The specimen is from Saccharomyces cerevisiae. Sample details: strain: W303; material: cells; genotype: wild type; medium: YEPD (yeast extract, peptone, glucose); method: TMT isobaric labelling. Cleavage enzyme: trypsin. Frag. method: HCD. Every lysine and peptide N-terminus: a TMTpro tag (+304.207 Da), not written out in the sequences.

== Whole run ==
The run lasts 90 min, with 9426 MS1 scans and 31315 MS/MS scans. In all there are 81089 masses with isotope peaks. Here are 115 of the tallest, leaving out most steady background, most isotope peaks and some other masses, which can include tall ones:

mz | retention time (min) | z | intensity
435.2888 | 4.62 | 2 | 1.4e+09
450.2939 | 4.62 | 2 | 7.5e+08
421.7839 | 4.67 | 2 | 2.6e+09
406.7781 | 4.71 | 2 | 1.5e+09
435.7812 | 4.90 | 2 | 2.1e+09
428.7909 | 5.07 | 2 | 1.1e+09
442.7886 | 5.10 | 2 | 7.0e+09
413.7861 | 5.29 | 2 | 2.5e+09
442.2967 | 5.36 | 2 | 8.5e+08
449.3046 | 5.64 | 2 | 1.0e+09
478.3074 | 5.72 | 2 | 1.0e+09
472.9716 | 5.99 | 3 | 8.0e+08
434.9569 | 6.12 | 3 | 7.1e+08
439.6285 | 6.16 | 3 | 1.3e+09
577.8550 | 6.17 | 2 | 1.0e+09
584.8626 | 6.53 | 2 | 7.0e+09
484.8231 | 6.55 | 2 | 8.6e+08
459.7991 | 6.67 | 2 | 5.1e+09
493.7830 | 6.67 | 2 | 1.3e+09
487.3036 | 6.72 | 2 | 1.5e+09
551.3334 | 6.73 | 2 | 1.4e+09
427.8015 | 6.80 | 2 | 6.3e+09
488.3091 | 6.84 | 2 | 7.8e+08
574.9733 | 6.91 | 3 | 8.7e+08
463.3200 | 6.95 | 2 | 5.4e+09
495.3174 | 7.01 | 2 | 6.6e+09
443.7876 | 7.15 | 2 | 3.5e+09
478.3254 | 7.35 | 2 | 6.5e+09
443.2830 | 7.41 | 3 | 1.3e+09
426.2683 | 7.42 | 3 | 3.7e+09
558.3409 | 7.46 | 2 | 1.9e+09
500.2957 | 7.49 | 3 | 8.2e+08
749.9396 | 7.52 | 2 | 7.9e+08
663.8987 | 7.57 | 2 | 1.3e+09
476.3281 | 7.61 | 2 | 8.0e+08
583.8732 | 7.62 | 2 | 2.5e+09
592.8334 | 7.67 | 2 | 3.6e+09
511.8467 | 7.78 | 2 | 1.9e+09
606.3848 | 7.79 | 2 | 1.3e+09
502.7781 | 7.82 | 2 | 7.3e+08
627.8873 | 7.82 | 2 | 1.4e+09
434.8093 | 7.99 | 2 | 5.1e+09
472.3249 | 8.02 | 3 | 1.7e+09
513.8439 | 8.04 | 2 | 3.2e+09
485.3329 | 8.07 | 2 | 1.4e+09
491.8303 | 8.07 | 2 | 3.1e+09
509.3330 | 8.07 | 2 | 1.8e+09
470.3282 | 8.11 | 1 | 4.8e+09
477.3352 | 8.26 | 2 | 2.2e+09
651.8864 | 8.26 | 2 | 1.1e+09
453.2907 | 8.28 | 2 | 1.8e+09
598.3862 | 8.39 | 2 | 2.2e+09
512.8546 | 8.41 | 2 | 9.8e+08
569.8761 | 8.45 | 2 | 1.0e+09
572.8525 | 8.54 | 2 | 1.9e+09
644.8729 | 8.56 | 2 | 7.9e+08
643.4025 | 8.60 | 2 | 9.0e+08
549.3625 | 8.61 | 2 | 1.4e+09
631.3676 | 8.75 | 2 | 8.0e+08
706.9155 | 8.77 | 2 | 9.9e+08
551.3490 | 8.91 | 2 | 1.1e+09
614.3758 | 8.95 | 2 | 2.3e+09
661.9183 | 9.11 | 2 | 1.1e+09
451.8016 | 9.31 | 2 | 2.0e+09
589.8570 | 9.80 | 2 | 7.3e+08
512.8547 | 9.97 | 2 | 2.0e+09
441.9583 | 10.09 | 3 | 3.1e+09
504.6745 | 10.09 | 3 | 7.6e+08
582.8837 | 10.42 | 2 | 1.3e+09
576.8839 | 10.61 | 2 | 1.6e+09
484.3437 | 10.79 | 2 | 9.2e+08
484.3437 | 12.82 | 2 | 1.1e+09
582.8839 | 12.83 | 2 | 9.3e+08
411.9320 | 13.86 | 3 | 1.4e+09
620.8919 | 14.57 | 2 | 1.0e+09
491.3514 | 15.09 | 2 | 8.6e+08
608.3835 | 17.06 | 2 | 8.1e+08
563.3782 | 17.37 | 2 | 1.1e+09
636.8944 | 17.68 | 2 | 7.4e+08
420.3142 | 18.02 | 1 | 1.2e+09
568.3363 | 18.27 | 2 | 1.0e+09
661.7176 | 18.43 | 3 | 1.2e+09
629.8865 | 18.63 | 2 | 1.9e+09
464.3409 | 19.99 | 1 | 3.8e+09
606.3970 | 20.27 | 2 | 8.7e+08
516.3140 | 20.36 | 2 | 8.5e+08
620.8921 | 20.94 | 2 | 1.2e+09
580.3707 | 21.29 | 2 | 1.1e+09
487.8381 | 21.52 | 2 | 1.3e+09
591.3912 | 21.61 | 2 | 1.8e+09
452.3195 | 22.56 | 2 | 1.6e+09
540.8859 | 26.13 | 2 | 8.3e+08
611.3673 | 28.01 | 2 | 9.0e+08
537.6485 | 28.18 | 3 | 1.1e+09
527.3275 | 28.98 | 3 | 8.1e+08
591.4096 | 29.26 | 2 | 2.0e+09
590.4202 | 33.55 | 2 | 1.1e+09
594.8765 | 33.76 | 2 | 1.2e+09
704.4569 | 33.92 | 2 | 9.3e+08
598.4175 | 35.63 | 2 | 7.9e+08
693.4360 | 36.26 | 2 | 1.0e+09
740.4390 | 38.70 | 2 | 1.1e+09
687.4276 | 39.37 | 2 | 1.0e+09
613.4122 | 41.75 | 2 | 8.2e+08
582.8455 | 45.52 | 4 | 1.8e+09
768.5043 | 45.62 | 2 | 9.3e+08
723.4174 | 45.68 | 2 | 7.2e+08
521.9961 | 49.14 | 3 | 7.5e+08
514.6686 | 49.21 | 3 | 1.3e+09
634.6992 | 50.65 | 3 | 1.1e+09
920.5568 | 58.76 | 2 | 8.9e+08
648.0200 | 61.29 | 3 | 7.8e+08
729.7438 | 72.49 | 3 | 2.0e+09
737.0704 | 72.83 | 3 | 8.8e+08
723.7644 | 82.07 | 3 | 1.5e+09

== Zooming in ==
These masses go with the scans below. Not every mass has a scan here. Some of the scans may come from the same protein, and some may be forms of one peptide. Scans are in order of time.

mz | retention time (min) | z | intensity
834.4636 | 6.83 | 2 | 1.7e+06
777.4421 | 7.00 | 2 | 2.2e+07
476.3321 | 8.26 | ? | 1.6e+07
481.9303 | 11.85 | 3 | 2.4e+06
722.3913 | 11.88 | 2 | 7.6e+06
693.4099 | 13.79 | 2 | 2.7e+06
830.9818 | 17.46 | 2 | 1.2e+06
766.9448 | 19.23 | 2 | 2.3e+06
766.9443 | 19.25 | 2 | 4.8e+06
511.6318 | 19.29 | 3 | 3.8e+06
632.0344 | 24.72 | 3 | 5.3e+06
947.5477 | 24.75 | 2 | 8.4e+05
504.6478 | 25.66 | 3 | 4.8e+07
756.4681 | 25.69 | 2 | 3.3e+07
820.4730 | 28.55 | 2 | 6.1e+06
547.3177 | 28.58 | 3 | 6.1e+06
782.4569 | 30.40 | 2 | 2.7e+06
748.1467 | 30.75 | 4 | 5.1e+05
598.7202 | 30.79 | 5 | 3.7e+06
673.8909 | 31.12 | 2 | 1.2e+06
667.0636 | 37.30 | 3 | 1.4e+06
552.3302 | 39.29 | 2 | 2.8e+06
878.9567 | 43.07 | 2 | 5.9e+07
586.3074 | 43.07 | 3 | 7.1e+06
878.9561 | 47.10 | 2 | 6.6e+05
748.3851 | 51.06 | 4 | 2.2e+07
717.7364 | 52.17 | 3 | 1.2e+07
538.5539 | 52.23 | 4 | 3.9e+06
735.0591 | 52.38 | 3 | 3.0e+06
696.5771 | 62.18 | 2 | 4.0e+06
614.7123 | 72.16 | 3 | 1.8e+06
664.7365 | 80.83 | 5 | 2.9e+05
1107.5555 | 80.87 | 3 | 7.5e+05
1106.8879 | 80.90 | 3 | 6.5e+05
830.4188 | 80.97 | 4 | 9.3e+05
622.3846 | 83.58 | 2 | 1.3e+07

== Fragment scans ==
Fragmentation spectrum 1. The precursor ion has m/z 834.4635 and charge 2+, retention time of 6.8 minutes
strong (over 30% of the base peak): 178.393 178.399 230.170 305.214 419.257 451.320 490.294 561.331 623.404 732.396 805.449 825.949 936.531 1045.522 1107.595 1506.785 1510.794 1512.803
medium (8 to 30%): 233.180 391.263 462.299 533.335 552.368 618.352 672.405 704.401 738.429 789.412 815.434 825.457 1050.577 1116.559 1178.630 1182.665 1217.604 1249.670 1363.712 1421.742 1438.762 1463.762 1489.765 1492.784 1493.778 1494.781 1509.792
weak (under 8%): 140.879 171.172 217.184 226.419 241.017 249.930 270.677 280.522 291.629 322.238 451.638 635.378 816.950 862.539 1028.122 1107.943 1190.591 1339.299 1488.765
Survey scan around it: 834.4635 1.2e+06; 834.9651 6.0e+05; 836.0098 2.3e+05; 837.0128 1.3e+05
Top candidate: NAAGNTPDATK, 99%
Source protein: Large ribosomal subunit protein P2A (RPP2A, P05319)
Peak assignments:
305.214  whole tag
391.263  a1
419.257  b1
451.320  y1
462.299  a2
490.294  b2
533.335  a3
552.368  y2
561.331  b3
618.352  b4
623.404  y3
704.401  a5
732.396  b5
738.429  y4
815.434  b6-H2O
825.457  p-H2O^2
825.949  p-NH3^2
936.531  y6
1045.522  b8
1050.577  y7
1107.595  y8
1116.559  b9
1178.630  y9
1217.604  b10
1249.670  y10

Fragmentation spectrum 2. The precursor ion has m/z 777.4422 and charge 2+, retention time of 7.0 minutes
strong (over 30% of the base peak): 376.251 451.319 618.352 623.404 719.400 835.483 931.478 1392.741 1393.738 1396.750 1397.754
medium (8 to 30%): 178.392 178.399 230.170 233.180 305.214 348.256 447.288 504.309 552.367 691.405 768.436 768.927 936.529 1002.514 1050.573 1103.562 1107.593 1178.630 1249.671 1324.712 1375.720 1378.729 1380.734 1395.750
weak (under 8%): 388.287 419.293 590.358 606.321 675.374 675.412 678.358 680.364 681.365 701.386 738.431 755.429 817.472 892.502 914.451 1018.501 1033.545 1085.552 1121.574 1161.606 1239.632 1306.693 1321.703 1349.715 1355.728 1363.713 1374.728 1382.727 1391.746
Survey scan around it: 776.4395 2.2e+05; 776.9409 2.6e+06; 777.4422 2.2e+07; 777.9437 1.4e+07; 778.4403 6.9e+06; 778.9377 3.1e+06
Against scan 1, the neutral mass is about 114.04 Da lighter. Shared peaks include scan 1's y1, y2, y3, y4, y6, y7, y8 and y9. Moved by the same mass: scan 1's b2 to 376.251 (b1 here), b3 to 447.288 (b2 here), b4 to 504.309 (b3 here), b5 to 618.352 (b4 here), b8 to 931.478 (b7 here).
Top candidate: AAGNTPDATK, 99%
Source protein: Large ribosomal subunit protein P2A (RPP2A, P05319)
Peak assignments:
305.214  whole tag
348.256  a1
376.251  b1
419.293  a2
447.288  b2
451.319  y1
504.309  b3
552.367  y2
590.358  a4
618.352  b4
623.404  y3
691.405  a5
701.386  b5-H2O
719.400  b5
738.431  y4
768.436  p-H2O^2
768.927  p-NH3^2
817.472  y5-H2O
835.483  y5
914.451  b7-NH3
931.478  b7
936.529  y6
1002.514  b8
1033.545  y7-NH3
1050.573  y7
1085.552  b9-H2O
1103.562  b9
1107.593  y8
1161.606  y9-NH3
1178.630  y9

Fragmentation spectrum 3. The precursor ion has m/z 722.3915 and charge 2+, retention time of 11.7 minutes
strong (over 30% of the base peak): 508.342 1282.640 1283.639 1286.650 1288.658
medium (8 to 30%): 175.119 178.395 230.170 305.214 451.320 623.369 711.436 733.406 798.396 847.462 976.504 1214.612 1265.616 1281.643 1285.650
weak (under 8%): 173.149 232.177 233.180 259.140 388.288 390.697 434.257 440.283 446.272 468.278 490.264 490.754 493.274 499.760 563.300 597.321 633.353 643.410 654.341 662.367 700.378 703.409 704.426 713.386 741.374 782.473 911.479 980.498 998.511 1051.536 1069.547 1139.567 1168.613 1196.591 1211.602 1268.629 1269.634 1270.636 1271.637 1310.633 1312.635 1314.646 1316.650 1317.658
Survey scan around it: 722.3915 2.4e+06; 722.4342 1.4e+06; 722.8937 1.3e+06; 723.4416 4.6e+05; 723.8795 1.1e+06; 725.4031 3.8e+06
Top candidate: YEGSGLSAVTR, 99%
Source protein: Uncharacterized mitochondrial outer membrane protein YDR381C-A (YDR381C-A, Q3E6R5)
Peak assignments:
175.119  y1
259.140  y2-NH3
305.214  whole tag
440.283  a1
446.272  y4
468.278  b1
597.321  b2
654.341  b3
703.409  y7
713.386  p-H2O^2
741.374  b4
798.396  b5
847.462  y9
911.479  b6
976.504  y10
980.498  b7-H2O
998.511  b7
1051.536  b8-H2O
1069.547  b8
1168.613  b9

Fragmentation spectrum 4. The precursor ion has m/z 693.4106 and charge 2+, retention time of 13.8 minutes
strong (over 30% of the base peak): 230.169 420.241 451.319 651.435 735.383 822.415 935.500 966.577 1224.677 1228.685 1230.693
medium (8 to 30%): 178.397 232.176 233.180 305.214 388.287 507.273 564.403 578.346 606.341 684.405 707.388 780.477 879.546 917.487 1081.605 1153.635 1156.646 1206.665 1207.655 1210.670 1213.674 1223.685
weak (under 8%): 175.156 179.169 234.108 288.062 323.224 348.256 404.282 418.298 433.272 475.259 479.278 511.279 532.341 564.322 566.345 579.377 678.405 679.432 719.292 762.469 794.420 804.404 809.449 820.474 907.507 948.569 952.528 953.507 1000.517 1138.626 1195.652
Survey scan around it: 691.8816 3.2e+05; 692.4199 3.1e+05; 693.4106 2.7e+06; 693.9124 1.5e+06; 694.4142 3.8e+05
Top candidate: DSVESLK, 99%
Source protein: DASH complex subunit SPC19 (SPC19, Q03954)
Peak assignments:
305.214  whole tag
420.241  b1
451.319  y1
479.278  a2
507.273  b2
564.403  y2
578.346  a3
606.341  b3
651.435  y3
684.405  p-H2O^2
707.388  a4
735.383  b4
762.469  y4-H2O
780.477  y4
794.420  a5
804.404  b5-H2O
822.415  b5
879.546  y5
907.507  a6
917.487  b6-H2O
935.500  b6
948.569  y6-H2O
966.577  y6

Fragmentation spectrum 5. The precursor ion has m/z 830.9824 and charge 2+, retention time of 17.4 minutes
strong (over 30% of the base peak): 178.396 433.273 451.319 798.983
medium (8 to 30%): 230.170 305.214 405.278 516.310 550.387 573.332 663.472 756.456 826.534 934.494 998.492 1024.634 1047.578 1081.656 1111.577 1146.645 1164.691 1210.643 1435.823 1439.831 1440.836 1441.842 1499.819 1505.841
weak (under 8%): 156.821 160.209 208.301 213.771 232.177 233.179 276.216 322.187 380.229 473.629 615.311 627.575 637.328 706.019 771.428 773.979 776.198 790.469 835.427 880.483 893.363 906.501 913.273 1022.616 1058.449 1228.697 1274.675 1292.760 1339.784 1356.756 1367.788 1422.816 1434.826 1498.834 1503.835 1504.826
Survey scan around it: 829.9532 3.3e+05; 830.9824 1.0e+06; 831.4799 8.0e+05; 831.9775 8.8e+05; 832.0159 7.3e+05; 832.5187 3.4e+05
Top candidate: QM[+15.9949]GPTYIVK, 99%
Source protein: Repressor ROX1 (ROX1, P25042)
Peak assignments:
305.214  whole tag
405.278  a1
433.273  b1
451.319  y1
516.310  b2-CH4SO
550.387  y2
573.332  b3-CH4SO
637.328  b3
663.472  y3
771.428  b5-CH4SO
798.983  p-CH4SO^2
826.534  y4
835.427  b5
934.494  b6-CH4SO
998.492  b6
1024.634  y6
1047.578  b7-CH4SO
1081.656  y7
1111.577  b7
1146.645  b8-CH4SO
1164.691  y8-CH4SO
1210.643  b8
1228.697  y8

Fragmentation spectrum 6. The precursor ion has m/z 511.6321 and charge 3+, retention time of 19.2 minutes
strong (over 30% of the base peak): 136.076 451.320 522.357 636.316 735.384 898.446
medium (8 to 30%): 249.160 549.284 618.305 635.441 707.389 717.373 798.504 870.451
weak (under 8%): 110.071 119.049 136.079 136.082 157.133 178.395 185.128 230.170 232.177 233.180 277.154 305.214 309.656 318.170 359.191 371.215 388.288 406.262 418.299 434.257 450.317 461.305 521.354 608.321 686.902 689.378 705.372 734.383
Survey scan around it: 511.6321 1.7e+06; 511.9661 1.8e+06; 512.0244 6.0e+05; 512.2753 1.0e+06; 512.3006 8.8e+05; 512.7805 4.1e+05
Top candidate: EDSVYLAK, 99%
Source protein: Protein BMH1 (BMH1, P29311) (or a close relative)
Peak assignments:
136.076  imm(Y)
157.133  internal-LA-CO
185.128  internal-LA
249.160  internal-YL-CO
277.154  internal-YL
305.214  whole tag
406.262  a1
434.257  b1
451.320  y1
522.357  y2
549.284  b2
608.321  a3
618.305  b3-H2O
635.441  y3
636.316  b3
707.389  a4
717.373  b4-H2O
735.384  b4
798.504  y4
870.451  a5
898.446  b5

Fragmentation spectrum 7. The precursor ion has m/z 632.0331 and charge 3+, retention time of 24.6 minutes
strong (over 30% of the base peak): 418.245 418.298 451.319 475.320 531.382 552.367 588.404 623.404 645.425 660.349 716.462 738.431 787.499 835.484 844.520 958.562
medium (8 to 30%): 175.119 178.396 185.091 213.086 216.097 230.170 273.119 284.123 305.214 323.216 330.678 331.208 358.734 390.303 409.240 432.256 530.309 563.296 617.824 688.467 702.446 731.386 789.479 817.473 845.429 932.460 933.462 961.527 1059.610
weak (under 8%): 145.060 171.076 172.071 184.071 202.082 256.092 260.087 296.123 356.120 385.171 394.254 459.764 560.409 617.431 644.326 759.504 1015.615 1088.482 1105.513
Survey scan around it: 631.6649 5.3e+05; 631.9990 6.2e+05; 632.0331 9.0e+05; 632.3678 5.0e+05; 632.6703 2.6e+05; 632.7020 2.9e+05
Against scan 1, this peptide measures about 226.17 Da heavier. The peaks in common include that scan's y1, y2, y3 and y4. Moved by the same mass: that scan's b1 to 645.425 (b3 here), b2 to 716.462 (b4 here), b3 to 787.499 (b5 here), b4 to 844.520 (b6 here), b5 to 958.562 (b7 here).
Top candidate: LLNAAGNTPDATK, 99%
Source protein: Large ribosomal subunit protein P2A (RPP2A, P05319)
Peak assignments:
172.071  internal-GN
185.091  internal-PD-CO
213.086  internal-PD
216.097  internal-NT
273.119  internal-GNT
284.123  internal-PDA
305.214  whole tag
385.171  internal-TPDA
390.303  a1
409.240  y5-H2O^2
418.245  y5^2
418.298  b1
451.319  y1
459.764  y6-H2O^2
531.382  b2
552.367  y2
617.431  a3
623.404  y3
645.425  b3
688.467  a4
716.462  b4
738.431  y4
759.504  a5
787.499  b5
817.473  y5-H2O
835.484  y5
844.520  b6
958.562  b7
1059.610  b8

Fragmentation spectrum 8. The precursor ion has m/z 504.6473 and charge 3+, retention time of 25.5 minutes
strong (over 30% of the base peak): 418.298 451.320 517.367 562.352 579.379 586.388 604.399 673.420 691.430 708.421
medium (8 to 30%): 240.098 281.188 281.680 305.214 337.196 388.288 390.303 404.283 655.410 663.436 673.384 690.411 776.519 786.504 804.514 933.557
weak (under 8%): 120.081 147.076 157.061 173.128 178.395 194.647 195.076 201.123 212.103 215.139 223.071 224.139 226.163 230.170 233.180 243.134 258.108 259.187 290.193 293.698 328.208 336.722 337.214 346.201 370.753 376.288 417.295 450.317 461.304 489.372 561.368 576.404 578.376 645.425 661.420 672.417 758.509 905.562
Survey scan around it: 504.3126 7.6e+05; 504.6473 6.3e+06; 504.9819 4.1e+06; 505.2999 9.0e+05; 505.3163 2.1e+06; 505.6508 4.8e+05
Top candidate: IVSSIEQK, 99%
Source protein: Protein BMH1 (BMH1, P29311) (or a close relative)
Peak assignments:
173.128  internal-SI-CO
201.123  internal-SI
215.139  internal-IE-CO
226.163  y1^2
240.098  internal-EQ-H2O
243.134  internal-IE
258.108  internal-EQ
281.680  y2-NH3^2
290.193  y2^2
305.214  whole tag
346.201  y3-NH3^2
390.303  a1
418.298  b1
451.320  y1
489.372  a2
517.367  b2
561.368  y2-H2O
562.352  y2-NH3
576.404  a3
579.379  y2
586.388  b3-H2O
604.399  b3
663.436  a4
673.420  b4-H2O
690.411  y3-H2O
691.430  b4
708.421  y3
776.519  a5
786.504  b5-H2O
804.514  b5
905.562  a6
933.557  b6

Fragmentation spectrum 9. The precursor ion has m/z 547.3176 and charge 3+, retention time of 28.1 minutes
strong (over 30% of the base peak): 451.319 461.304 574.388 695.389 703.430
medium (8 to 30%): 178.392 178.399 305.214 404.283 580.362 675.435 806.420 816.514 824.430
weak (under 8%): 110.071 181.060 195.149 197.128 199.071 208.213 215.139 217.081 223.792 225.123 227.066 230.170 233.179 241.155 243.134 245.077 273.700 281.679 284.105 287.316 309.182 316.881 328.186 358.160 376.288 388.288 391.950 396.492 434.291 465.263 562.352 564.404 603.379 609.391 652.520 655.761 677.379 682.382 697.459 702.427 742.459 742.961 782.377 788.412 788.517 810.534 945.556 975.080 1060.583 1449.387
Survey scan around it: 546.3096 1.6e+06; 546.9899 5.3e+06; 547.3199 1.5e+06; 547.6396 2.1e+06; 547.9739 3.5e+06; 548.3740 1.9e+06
Top candidate: VGIEIEDEK, 99%
Source protein: Large ribosomal subunit protein P2A (RPP2A, P05319)
Peak assignments:
215.139  internal-IE-CO
217.081  internal-ED-CO
225.123  internal-IE-H2O
227.066  internal-ED-H2O
243.134  internal-IE
245.077  internal-ED
281.679  y2-H2O^2
305.214  whole tag
358.160  internal-IED
376.288  a1
404.283  b1
434.291  y1-NH3
451.319  y1
461.304  b2
562.352  y2-H2O
574.388  b3
580.362  y2
675.435  a4
677.379  y3-H2O
695.389  y3
703.430  b4
788.517  a5
806.420  y4-H2O
816.514  b5
824.430  y4
945.556  b6
1060.583  b7

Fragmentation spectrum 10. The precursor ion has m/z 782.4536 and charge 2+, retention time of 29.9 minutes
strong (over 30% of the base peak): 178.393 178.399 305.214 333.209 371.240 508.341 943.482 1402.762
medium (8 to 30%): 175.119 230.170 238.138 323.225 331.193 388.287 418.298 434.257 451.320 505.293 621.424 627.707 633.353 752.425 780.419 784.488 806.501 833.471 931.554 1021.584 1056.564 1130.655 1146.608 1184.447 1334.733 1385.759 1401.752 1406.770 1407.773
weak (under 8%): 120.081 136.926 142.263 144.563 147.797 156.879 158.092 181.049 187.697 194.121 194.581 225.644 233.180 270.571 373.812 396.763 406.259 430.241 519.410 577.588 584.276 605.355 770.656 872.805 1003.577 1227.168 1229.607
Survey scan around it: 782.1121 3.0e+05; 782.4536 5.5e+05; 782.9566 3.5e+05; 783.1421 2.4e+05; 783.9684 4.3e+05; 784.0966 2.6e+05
Top candidate: EAQFYLGK, 99%
Source protein: Large ribosomal subunit protein eL33B (RPL33B, P41056)
Peak assignments:
120.081  imm(F)
305.214  whole tag
406.259  a1
434.257  b1
451.320  y1
505.293  b2
508.341  y2
605.355  a3
621.424  y3
633.353  b3
752.425  a4
780.419  b4
784.488  y4
931.554  y5
943.482  b5
1056.564  b6
1130.655  y7

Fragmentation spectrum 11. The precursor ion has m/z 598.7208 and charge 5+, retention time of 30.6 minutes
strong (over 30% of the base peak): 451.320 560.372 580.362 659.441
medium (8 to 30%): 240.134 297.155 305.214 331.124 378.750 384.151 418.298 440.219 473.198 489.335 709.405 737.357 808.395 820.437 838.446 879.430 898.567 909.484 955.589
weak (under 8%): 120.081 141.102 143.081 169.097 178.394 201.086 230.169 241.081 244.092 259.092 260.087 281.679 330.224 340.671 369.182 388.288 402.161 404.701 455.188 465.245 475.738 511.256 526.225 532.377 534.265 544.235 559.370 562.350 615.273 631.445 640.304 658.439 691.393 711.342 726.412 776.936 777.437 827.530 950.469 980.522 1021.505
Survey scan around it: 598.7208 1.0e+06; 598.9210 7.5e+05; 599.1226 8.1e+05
Top candidate: LAAVPAAGPASAGGAAAASGDAAAEEEK, 90%
Source protein: Large ribosomal subunit protein P2A (RPP2A, P05319)
Peak assignments:
141.102  internal-PA-CO
143.081  internal-AA
169.097  internal-PA
201.086  internal-AE
240.134  internal-PAA
241.081  internal-EE-H2O
244.092  internal-GDA
259.092  internal-EE
260.087  internal-SGD
281.679  y2-H2O^2
297.155  internal-PAAG
305.214  whole tag
331.124  internal-ASGD
418.298  b1
451.320  y1
465.245  internal-PAAGPA
489.335  b2
532.377  a3
560.372  b3
562.350  y2-H2O
580.362  y2
631.445  a4
659.441  b4
691.393  y3-H2O
709.405  y3
820.437  y4-H2O
827.530  b6
838.446  y4
898.567  b7
909.484  y5
955.589  b8
980.522  y6

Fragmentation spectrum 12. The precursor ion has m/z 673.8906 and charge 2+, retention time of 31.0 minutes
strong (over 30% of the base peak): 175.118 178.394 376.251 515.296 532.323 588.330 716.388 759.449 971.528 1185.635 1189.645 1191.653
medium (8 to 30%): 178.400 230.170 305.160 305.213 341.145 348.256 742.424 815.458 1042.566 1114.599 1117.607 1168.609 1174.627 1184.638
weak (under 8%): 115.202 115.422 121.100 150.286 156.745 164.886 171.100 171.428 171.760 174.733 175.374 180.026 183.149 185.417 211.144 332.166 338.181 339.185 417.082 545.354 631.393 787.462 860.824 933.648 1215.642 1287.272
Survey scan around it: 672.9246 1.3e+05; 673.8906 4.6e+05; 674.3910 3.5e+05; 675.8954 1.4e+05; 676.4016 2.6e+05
Top candidate: APDQVPLFR, 98%
Source protein: Coronin-like protein (CRN1, Q06440)
Peak assignments:
175.118  y1
183.149  internal-PL-CO
211.144  internal-PL
305.160  y2-NH3
305.213  whole tag
341.145  internal-PDQ
348.256  a1
376.251  b1
515.296  y4-NH3
532.323  y4
588.330  b3
631.393  y5
716.388  b4
742.424  y6-NH3
759.449  y6
787.462  a5
815.458  b5
971.528  y8

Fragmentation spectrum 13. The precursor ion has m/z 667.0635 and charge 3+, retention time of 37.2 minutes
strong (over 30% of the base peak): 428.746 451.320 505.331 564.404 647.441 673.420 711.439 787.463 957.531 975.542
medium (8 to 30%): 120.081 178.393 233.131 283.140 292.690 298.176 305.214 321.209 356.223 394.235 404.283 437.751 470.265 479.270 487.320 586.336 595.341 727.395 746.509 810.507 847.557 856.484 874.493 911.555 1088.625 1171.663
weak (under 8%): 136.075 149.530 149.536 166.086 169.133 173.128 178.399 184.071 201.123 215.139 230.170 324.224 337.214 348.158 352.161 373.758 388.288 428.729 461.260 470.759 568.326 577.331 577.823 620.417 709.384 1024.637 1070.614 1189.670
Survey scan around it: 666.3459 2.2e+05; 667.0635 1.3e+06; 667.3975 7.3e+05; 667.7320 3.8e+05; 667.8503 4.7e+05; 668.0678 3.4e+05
Top candidate: VTPANSTITVM[+15.9949]IK, 99%
Source protein: Ubiquitin-like protein MDY2 (MDY2, Q12285)
Peak assignments:
173.128  internal-TV-CO
201.123  internal-TV
215.139  internal-TI
283.140  internal-PAN
305.214  whole tag
324.224  y3-CH4SO^2
348.158  internal-TVM[+15.9949]
356.223  y3^2
404.283  b1
451.320  y1
487.320  b2-H2O
505.331  b2
564.404  y2
647.441  y3-CH4SO
673.420  b4
711.439  y3
746.509  y4-CH4SO
787.463  b5
810.507  y4
847.557  y5-CH4SO
856.484  b6-H2O
874.493  b6
911.555  y5
957.531  b7-H2O
975.542  b7
1024.637  y6
1070.614  b8-H2O
1088.625  b8
1171.663  b9-H2O
1189.670  b9

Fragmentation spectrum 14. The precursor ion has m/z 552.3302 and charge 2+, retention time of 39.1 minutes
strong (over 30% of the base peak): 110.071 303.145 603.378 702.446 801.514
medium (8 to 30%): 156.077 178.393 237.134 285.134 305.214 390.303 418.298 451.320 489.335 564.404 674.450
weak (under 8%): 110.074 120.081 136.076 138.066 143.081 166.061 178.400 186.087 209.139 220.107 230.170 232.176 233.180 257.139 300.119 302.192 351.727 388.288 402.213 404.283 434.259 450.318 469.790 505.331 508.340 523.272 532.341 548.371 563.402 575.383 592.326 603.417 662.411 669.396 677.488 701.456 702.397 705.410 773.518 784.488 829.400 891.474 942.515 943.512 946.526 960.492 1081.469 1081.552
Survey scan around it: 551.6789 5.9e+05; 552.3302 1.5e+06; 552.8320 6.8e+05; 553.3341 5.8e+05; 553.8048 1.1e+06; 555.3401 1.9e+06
Top candidate: IANVVHF, 98%
Source protein: ATP synthase subunit f, mitochondrial (ATP17, Q06405)
Peak assignments:
110.071  imm(H)
120.081  imm(F)
186.087  internal-AN
209.139  internal-VH-CO
237.134  internal-VH
285.134  y2-H2O
303.145  y2
305.214  whole tag
390.303  a1
402.213  y3
418.298  b1
469.790  b6^2
489.335  b2
575.383  a3
603.378  b3
674.450  a4
702.446  b4
773.518  a5
784.488  b5-NH3
801.514  b5

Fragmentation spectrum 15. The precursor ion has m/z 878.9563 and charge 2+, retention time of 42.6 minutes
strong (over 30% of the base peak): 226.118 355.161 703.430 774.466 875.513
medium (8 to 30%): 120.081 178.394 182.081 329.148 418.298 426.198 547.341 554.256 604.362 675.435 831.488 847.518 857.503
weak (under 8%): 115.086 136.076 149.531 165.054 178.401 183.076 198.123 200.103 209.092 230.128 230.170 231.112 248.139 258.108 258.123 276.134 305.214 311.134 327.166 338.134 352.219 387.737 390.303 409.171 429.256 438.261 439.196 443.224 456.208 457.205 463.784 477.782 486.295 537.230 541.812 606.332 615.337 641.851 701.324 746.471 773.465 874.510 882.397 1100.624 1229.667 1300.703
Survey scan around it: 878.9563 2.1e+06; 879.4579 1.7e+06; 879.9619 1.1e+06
Top candidate: IEGVATPQEAQFY, 99%
Source protein: Large ribosomal subunit protein eL33B (RPL33B, P41056)
Peak assignments:
120.081  imm(F)
136.076  imm(Y)
182.081  y1
198.123  internal-PQ-CO
200.103  internal-AQ
226.118  internal-PQ
248.139  internal-QF-CO
258.108  internal-QE
276.134  internal-QF
305.214  whole tag
327.166  internal-TPQ
329.148  y2
355.161  internal-PQE
390.303  a1
418.298  b1
426.198  internal-PQEA
439.196  y3-H2O
456.208  internal-TPQE
457.205  y3
547.341  b2
554.256  internal-PQEAQ
604.362  b3
675.435  a4
701.324  internal-PQEAQF
703.430  b4
746.471  a5
774.466  b5
847.518  a6
857.503  b6-H2O
875.513  b6
882.397  y7
1100.624  b8
1229.667  b9
1300.703  b10

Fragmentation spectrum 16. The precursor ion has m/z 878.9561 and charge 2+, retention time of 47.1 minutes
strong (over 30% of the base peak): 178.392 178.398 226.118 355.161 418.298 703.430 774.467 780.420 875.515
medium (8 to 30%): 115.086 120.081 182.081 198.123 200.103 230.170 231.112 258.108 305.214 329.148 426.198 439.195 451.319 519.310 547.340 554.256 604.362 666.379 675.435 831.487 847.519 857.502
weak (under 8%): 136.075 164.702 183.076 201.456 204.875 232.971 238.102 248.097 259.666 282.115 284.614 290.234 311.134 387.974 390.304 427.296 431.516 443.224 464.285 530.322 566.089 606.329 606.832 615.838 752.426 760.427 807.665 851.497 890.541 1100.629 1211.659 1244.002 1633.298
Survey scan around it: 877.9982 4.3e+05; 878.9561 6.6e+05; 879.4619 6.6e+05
Same precursor as scan 15, but 5 min later. The peaks in common include scan 15's b2, b3, b4, b5, b6, b8, y1 and y2.
Top candidate: IEGVATPQEAQFY, 99%
Source protein: Large ribosomal subunit protein eL33B (RPL33B, P41056)
Peak assignments:
120.081  imm(F)
136.075  imm(Y)
182.081  y1
305.214  whole tag
329.148  y2
355.161  internal-PQE
390.304  a1
418.298  b1
426.198  internal-PQEA
439.195  y3-H2O
547.340  b2
554.256  internal-PQEAQ
604.362  b3
675.435  a4
703.430  b4
774.467  b5
847.519  a6
857.502  b6-H2O
875.515  b6
1100.629  b8
1211.659  b9-H2O

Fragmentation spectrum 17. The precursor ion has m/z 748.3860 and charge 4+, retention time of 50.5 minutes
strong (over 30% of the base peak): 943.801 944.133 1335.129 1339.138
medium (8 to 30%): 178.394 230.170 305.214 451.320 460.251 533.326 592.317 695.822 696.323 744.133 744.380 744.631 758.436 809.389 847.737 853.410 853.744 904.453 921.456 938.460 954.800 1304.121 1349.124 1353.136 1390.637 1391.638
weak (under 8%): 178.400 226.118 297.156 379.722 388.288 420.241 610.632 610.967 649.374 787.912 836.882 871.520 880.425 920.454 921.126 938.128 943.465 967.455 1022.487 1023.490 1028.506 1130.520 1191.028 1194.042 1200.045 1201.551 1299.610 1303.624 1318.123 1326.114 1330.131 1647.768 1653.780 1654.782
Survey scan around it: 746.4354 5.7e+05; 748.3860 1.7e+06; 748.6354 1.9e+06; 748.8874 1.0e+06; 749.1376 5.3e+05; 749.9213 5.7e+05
Top candidate: DLPQLSSQLNSIPYYSAPHDPSTR, 90%
Source protein: Repressor ROX1 (ROX1, P25042)
Peak assignments:
305.214  whole tag
420.241  b1
460.251  y4
533.326  b2
695.822  y12^2
696.323  y12^2 M+1
744.133  p-NH3^4
744.380  p-NH3^4 M+1
744.631  p-NH3^4 M+2
758.436  b4
809.389  y7
871.520  b5
880.425  y8
967.455  y9
1130.520  y10
1390.637  y12
1391.638  y12 M+1

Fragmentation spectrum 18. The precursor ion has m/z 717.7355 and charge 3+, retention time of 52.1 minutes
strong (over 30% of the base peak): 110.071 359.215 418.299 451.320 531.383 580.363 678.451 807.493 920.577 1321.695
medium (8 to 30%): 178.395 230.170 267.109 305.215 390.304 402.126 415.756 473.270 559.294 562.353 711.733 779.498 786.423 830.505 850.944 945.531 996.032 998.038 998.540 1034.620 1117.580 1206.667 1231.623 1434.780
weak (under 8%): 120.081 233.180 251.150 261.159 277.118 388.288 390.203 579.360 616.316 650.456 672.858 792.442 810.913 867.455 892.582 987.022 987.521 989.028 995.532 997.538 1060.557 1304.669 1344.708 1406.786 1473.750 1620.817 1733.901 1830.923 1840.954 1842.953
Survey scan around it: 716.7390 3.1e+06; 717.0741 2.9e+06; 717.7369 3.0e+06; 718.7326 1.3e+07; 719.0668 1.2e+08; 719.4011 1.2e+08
Top candidate: ILFEINGDDLHEK, 99%
Source protein: Large ribosomal subunit protein uL16m (MRPL16, P38064)
Peak assignments:
110.071  imm(H)
120.081  imm(F)
251.150  internal-LH
261.159  internal-LF
267.109  internal-HE
277.118  internal-FE
305.215  whole tag
359.215  y3^2
390.203  internal-LFE
390.304  a1
402.126  internal-NGDD
415.756  y4^2
418.299  b1
451.320  y1
473.270  y5^2
531.383  b2
559.294  y7^2
562.353  y2-H2O
580.363  y2
616.316  y8^2
650.456  a3
672.858  y9^2
678.451  b3
711.733  p-H2O^3
779.498  a4
786.423  b11^2
807.493  b4
810.913  y11^2
830.505  y4
850.944  b12^2
867.455  y12^2
892.582  a5
920.577  b5
945.531  y5
1034.620  b6
1060.557  y6
1117.580  y7
1206.667  b8
1231.623  y8
1304.669  b9-NH3
1321.695  b9
1344.708  y9
1406.786  a10
1434.780  b10
1473.750  y10
1620.817  y11
1733.901  y12

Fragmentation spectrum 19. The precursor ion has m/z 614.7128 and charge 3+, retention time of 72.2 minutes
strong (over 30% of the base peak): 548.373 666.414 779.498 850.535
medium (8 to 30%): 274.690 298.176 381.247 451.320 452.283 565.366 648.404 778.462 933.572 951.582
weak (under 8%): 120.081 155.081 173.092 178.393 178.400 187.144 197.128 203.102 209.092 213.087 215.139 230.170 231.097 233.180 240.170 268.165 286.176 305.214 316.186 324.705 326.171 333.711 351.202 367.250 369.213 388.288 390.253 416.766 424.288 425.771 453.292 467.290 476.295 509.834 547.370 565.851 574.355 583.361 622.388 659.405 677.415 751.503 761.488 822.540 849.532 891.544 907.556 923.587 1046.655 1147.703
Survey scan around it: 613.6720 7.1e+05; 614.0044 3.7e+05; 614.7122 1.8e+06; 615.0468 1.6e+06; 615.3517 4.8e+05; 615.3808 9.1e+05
Top candidate: FLTLATLTEPK, 99%
Source protein: Ubiquitin-like protein MDY2 (MDY2, Q12285)
Peak assignments:
120.081  imm(F)
155.081  internal-AT-H2O
173.092  internal-AT
187.144  internal-LT-CO
197.128  internal-LT-H2O
203.102  internal-TE-CO
213.087  internal-TE-H2O
215.139  internal-LT
231.097  internal-TE
268.165  internal-TLA-H2O
274.690  y2^2
286.176  internal-TLA
298.176  internal-TLT-H2O
305.214  whole tag
316.186  internal-TLT
424.288  a1
451.320  y1
452.283  b1
548.373  y2
565.366  b2
648.404  b3-H2O
659.405  y3-H2O
666.414  b3
677.415  y3
751.503  a4
761.488  b4-H2O
778.462  y4
779.498  b4
822.540  a5
850.535  b5
891.544  y5
923.587  a6
933.572  b6-H2O
951.582  b6
1046.655  b7-H2O
1147.703  b8-H2O

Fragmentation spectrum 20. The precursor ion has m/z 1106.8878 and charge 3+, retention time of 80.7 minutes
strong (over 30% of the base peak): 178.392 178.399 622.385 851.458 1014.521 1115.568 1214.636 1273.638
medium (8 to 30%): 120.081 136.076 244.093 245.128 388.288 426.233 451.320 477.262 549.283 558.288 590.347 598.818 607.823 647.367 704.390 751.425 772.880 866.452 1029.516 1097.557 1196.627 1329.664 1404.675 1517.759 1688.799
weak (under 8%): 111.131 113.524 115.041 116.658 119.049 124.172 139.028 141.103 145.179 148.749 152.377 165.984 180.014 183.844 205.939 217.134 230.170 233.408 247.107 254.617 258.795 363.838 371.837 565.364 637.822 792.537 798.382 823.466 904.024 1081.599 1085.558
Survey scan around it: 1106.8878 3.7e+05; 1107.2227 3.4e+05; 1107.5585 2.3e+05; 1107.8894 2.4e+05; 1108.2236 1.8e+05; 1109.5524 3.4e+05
Top candidate: GDLGGFYTVDQSSGILMPFYDEGNK, 99%
Source protein: Coronin-like protein (CRN1, Q06440)
Peak assignments:
120.081  imm(F)
136.076  imm(Y)
217.134  internal-PF-CO
244.093  internal-DQ
245.128  internal-PF
451.320  y1
477.262  b2
565.364  y2
590.347  b3
622.385  y3
647.367  b4
704.390  b5
751.425  y4
823.466  a6
851.458  b6
866.452  y5
1014.521  b7
1029.516  y6
1097.557  b8-H2O
1115.568  b8
1196.627  b9-H2O
1214.636  b9
1273.638  y8
1329.664  b10
1404.675  y9
1517.759  y10
1688.799  b14

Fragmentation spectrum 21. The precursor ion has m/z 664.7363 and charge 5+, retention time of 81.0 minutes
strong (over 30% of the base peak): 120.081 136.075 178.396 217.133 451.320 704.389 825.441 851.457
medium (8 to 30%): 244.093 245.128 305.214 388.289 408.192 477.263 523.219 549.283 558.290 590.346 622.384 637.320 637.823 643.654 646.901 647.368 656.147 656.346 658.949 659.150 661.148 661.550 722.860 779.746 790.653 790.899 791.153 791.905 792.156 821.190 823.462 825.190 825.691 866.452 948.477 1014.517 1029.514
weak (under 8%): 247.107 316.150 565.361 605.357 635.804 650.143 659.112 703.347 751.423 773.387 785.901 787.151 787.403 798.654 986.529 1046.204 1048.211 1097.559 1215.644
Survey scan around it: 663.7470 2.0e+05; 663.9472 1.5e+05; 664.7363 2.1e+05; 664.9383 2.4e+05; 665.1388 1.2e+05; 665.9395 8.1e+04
Top candidate: GDLGGFYTVDQSSGILMPFYDEGNK via the M+1 peak, 99%
Source protein: Coronin-like protein (CRN1, Q06440)
Peak assignments:
120.081  imm(F)
136.075  imm(Y)
305.214  whole tag
316.150  internal-TVD
408.192  internal-PFY
451.320  y1
477.263  b2
523.219  internal-PFYD
565.361  y2
590.346  b3
605.357  y3-NH3
622.384  y3
637.320  y8^2
637.823  y8^2 M+1
647.368  b4
704.389  b5
751.423  y4
823.462  a6
851.457  b6
866.452  y5
986.529  a7
1014.517  b7
1029.514  y6
1097.559  b8-H2O

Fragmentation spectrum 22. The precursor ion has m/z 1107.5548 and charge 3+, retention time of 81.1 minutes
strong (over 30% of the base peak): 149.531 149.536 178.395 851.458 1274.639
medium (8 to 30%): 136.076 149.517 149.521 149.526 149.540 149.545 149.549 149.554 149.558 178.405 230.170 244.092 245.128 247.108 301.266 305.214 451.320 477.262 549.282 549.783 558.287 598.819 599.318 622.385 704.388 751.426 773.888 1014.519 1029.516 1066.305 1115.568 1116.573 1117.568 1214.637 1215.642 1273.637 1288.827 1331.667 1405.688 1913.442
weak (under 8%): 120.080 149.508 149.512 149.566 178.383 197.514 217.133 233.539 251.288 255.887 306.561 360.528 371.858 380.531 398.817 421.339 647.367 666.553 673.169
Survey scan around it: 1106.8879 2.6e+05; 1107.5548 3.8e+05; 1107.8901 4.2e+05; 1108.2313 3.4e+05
Top candidate: GDLGGFYTVDQSSGILMPFYDEGNK via the M+2 peak, 98%
Source protein: Coronin-like protein (CRN1, Q06440)
Peak assignments:
120.080  imm(F)
136.076  imm(Y)
305.214  whole tag
451.320  y1
477.262  b2
622.385  y3
647.367  b4
704.388  b5
751.426  y4
851.458  b6
1014.519  b7
1029.516  y6
1115.568  b8
1116.573  b8 M+1
1117.568  b8 M+2
1214.637  b9
1215.642  b9 M+1
1273.637  y8
1274.639  y8 M+1

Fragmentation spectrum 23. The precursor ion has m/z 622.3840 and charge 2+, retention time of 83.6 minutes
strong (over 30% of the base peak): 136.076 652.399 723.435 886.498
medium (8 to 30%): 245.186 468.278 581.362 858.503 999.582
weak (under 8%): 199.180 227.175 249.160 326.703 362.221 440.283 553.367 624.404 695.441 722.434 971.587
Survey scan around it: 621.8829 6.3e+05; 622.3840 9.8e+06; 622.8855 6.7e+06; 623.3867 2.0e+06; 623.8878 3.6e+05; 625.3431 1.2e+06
Top candidate: YLAAYLLL, 99%
Source protein: Large ribosomal subunit protein P2A (RPP2A, P05319) (or a close relative)
Peak assignments:
136.076  imm(Y)
227.175  y2-H2O
245.186  y2
440.283  a1
468.278  b1
553.367  a2
581.362  b2
624.404  a3
652.399  b3
695.441  a4
723.435  b4
858.503  a5
886.498  b5
971.587  a6
999.582  b6

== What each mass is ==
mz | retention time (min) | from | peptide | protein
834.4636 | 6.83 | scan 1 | NAAGNTPDATK | RPP2A
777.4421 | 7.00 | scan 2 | AAGNTPDATK | RPP2A
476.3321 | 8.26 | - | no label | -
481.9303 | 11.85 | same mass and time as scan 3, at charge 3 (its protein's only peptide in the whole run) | YEGSGLSAVTR | YDR381C-A (rests on one peptide)
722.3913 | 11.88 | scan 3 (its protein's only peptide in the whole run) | YEGSGLSAVTR | YDR381C-A (rests on one peptide)
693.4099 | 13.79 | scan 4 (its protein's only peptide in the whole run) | DSVESLK | SPC19 (rests on one peptide)
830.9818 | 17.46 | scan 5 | QM[+15.9949]GPTYIVK | ROX1
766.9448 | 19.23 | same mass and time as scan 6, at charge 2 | EDSVYLAK | BMH1 (or a close relative)
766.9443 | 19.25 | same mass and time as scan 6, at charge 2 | EDSVYLAK | BMH1 (or a close relative)
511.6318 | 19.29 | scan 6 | EDSVYLAK | BMH1 (or a close relative)
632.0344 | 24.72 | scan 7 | LLNAAGNTPDATK | RPP2A
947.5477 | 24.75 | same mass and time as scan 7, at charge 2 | LLNAAGNTPDATK | RPP2A
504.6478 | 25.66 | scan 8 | IVSSIEQK | BMH1 (or a close relative)
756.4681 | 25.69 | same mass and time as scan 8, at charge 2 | IVSSIEQK | BMH1 (or a close relative)
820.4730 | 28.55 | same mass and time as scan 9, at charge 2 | VGIEIEDEK | RPP2A
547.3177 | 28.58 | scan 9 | VGIEIEDEK | RPP2A
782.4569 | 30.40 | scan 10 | EAQFYLGK | RPL33B
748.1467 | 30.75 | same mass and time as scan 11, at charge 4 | LAAVPAAGPASAGGAAAASGDAAAEEEK | RPP2A
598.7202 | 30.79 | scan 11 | LAAVPAAGPASAGGAAAASGDAAAEEEK | RPP2A
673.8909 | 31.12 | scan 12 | APDQVPLFR | CRN1
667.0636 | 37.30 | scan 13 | VTPANSTITVM[+15.9949]IK | MDY2
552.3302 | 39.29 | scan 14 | IANVVHF | ATP17
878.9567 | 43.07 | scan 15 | IEGVATPQEAQFY | RPL33B
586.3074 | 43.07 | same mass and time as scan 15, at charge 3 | IEGVATPQEAQFY | RPL33B
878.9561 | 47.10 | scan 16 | IEGVATPQEAQFY | RPL33B
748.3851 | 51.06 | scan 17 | DLPQLSSQLNSIPYYSAPHDPSTR | ROX1
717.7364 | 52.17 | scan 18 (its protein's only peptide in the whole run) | ILFEINGDDLHEK | MRPL16 (rests on one peptide)
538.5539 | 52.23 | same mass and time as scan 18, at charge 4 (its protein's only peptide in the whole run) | ILFEINGDDLHEK | MRPL16 (rests on one peptide)
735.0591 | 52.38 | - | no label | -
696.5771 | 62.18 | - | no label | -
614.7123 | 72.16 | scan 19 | FLTLATLTEPK | MDY2
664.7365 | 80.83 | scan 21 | GDLGGFYTVDQSSGILMPFYDEGNK via the M+1 peak | CRN1
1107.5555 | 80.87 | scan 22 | GDLGGFYTVDQSSGILMPFYDEGNK via the M+2 peak | CRN1
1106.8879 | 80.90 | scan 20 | GDLGGFYTVDQSSGILMPFYDEGNK | CRN1
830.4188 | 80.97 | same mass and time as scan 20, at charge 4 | GDLGGFYTVDQSSGILMPFYDEGNK | CRN1
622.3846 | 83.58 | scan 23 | YLAAYLLL | RPP2A (or a close relative)

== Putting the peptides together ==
- Scans 1, 2, 7, 9, 11 and 23: 6 peptides of Large ribosomal subunit protein P2A (RPP2A, P05319). These scans cover residues 3-21, 29-37 and 61-88 of its 106 residues. 1 of the peptides could also come from a close relative.
- Scans 5 and 17: 2 peptides of Repressor ROX1 (ROX1, P25042). These scans cover residues 190-213 and 309-317 of its 368 residues.
- Scans 6 and 8: 2 peptides of Protein BMH1 (BMH1, P29311). These scans cover residues 6-13 and 63-70 of its 267 residues. Each could also come from a close relative.
- Scans 10, 15 and 16: 2 peptides of Large ribosomal subunit protein eL33B (RPL33B, P41056). These scans cover residues 32-47 of its 107 residues.
- Scans 12, 20, 21 and 22: 2 peptides of Coronin-like protein (CRN1, Q06440). These scans cover residues 70-78 and 264-288 of its 651 residues.
- Scans 13 and 19: 2 peptides of Ubiquitin-like protein MDY2 (MDY2, Q12285). These scans cover residues 16-26 and 137-149 of its 212 residues.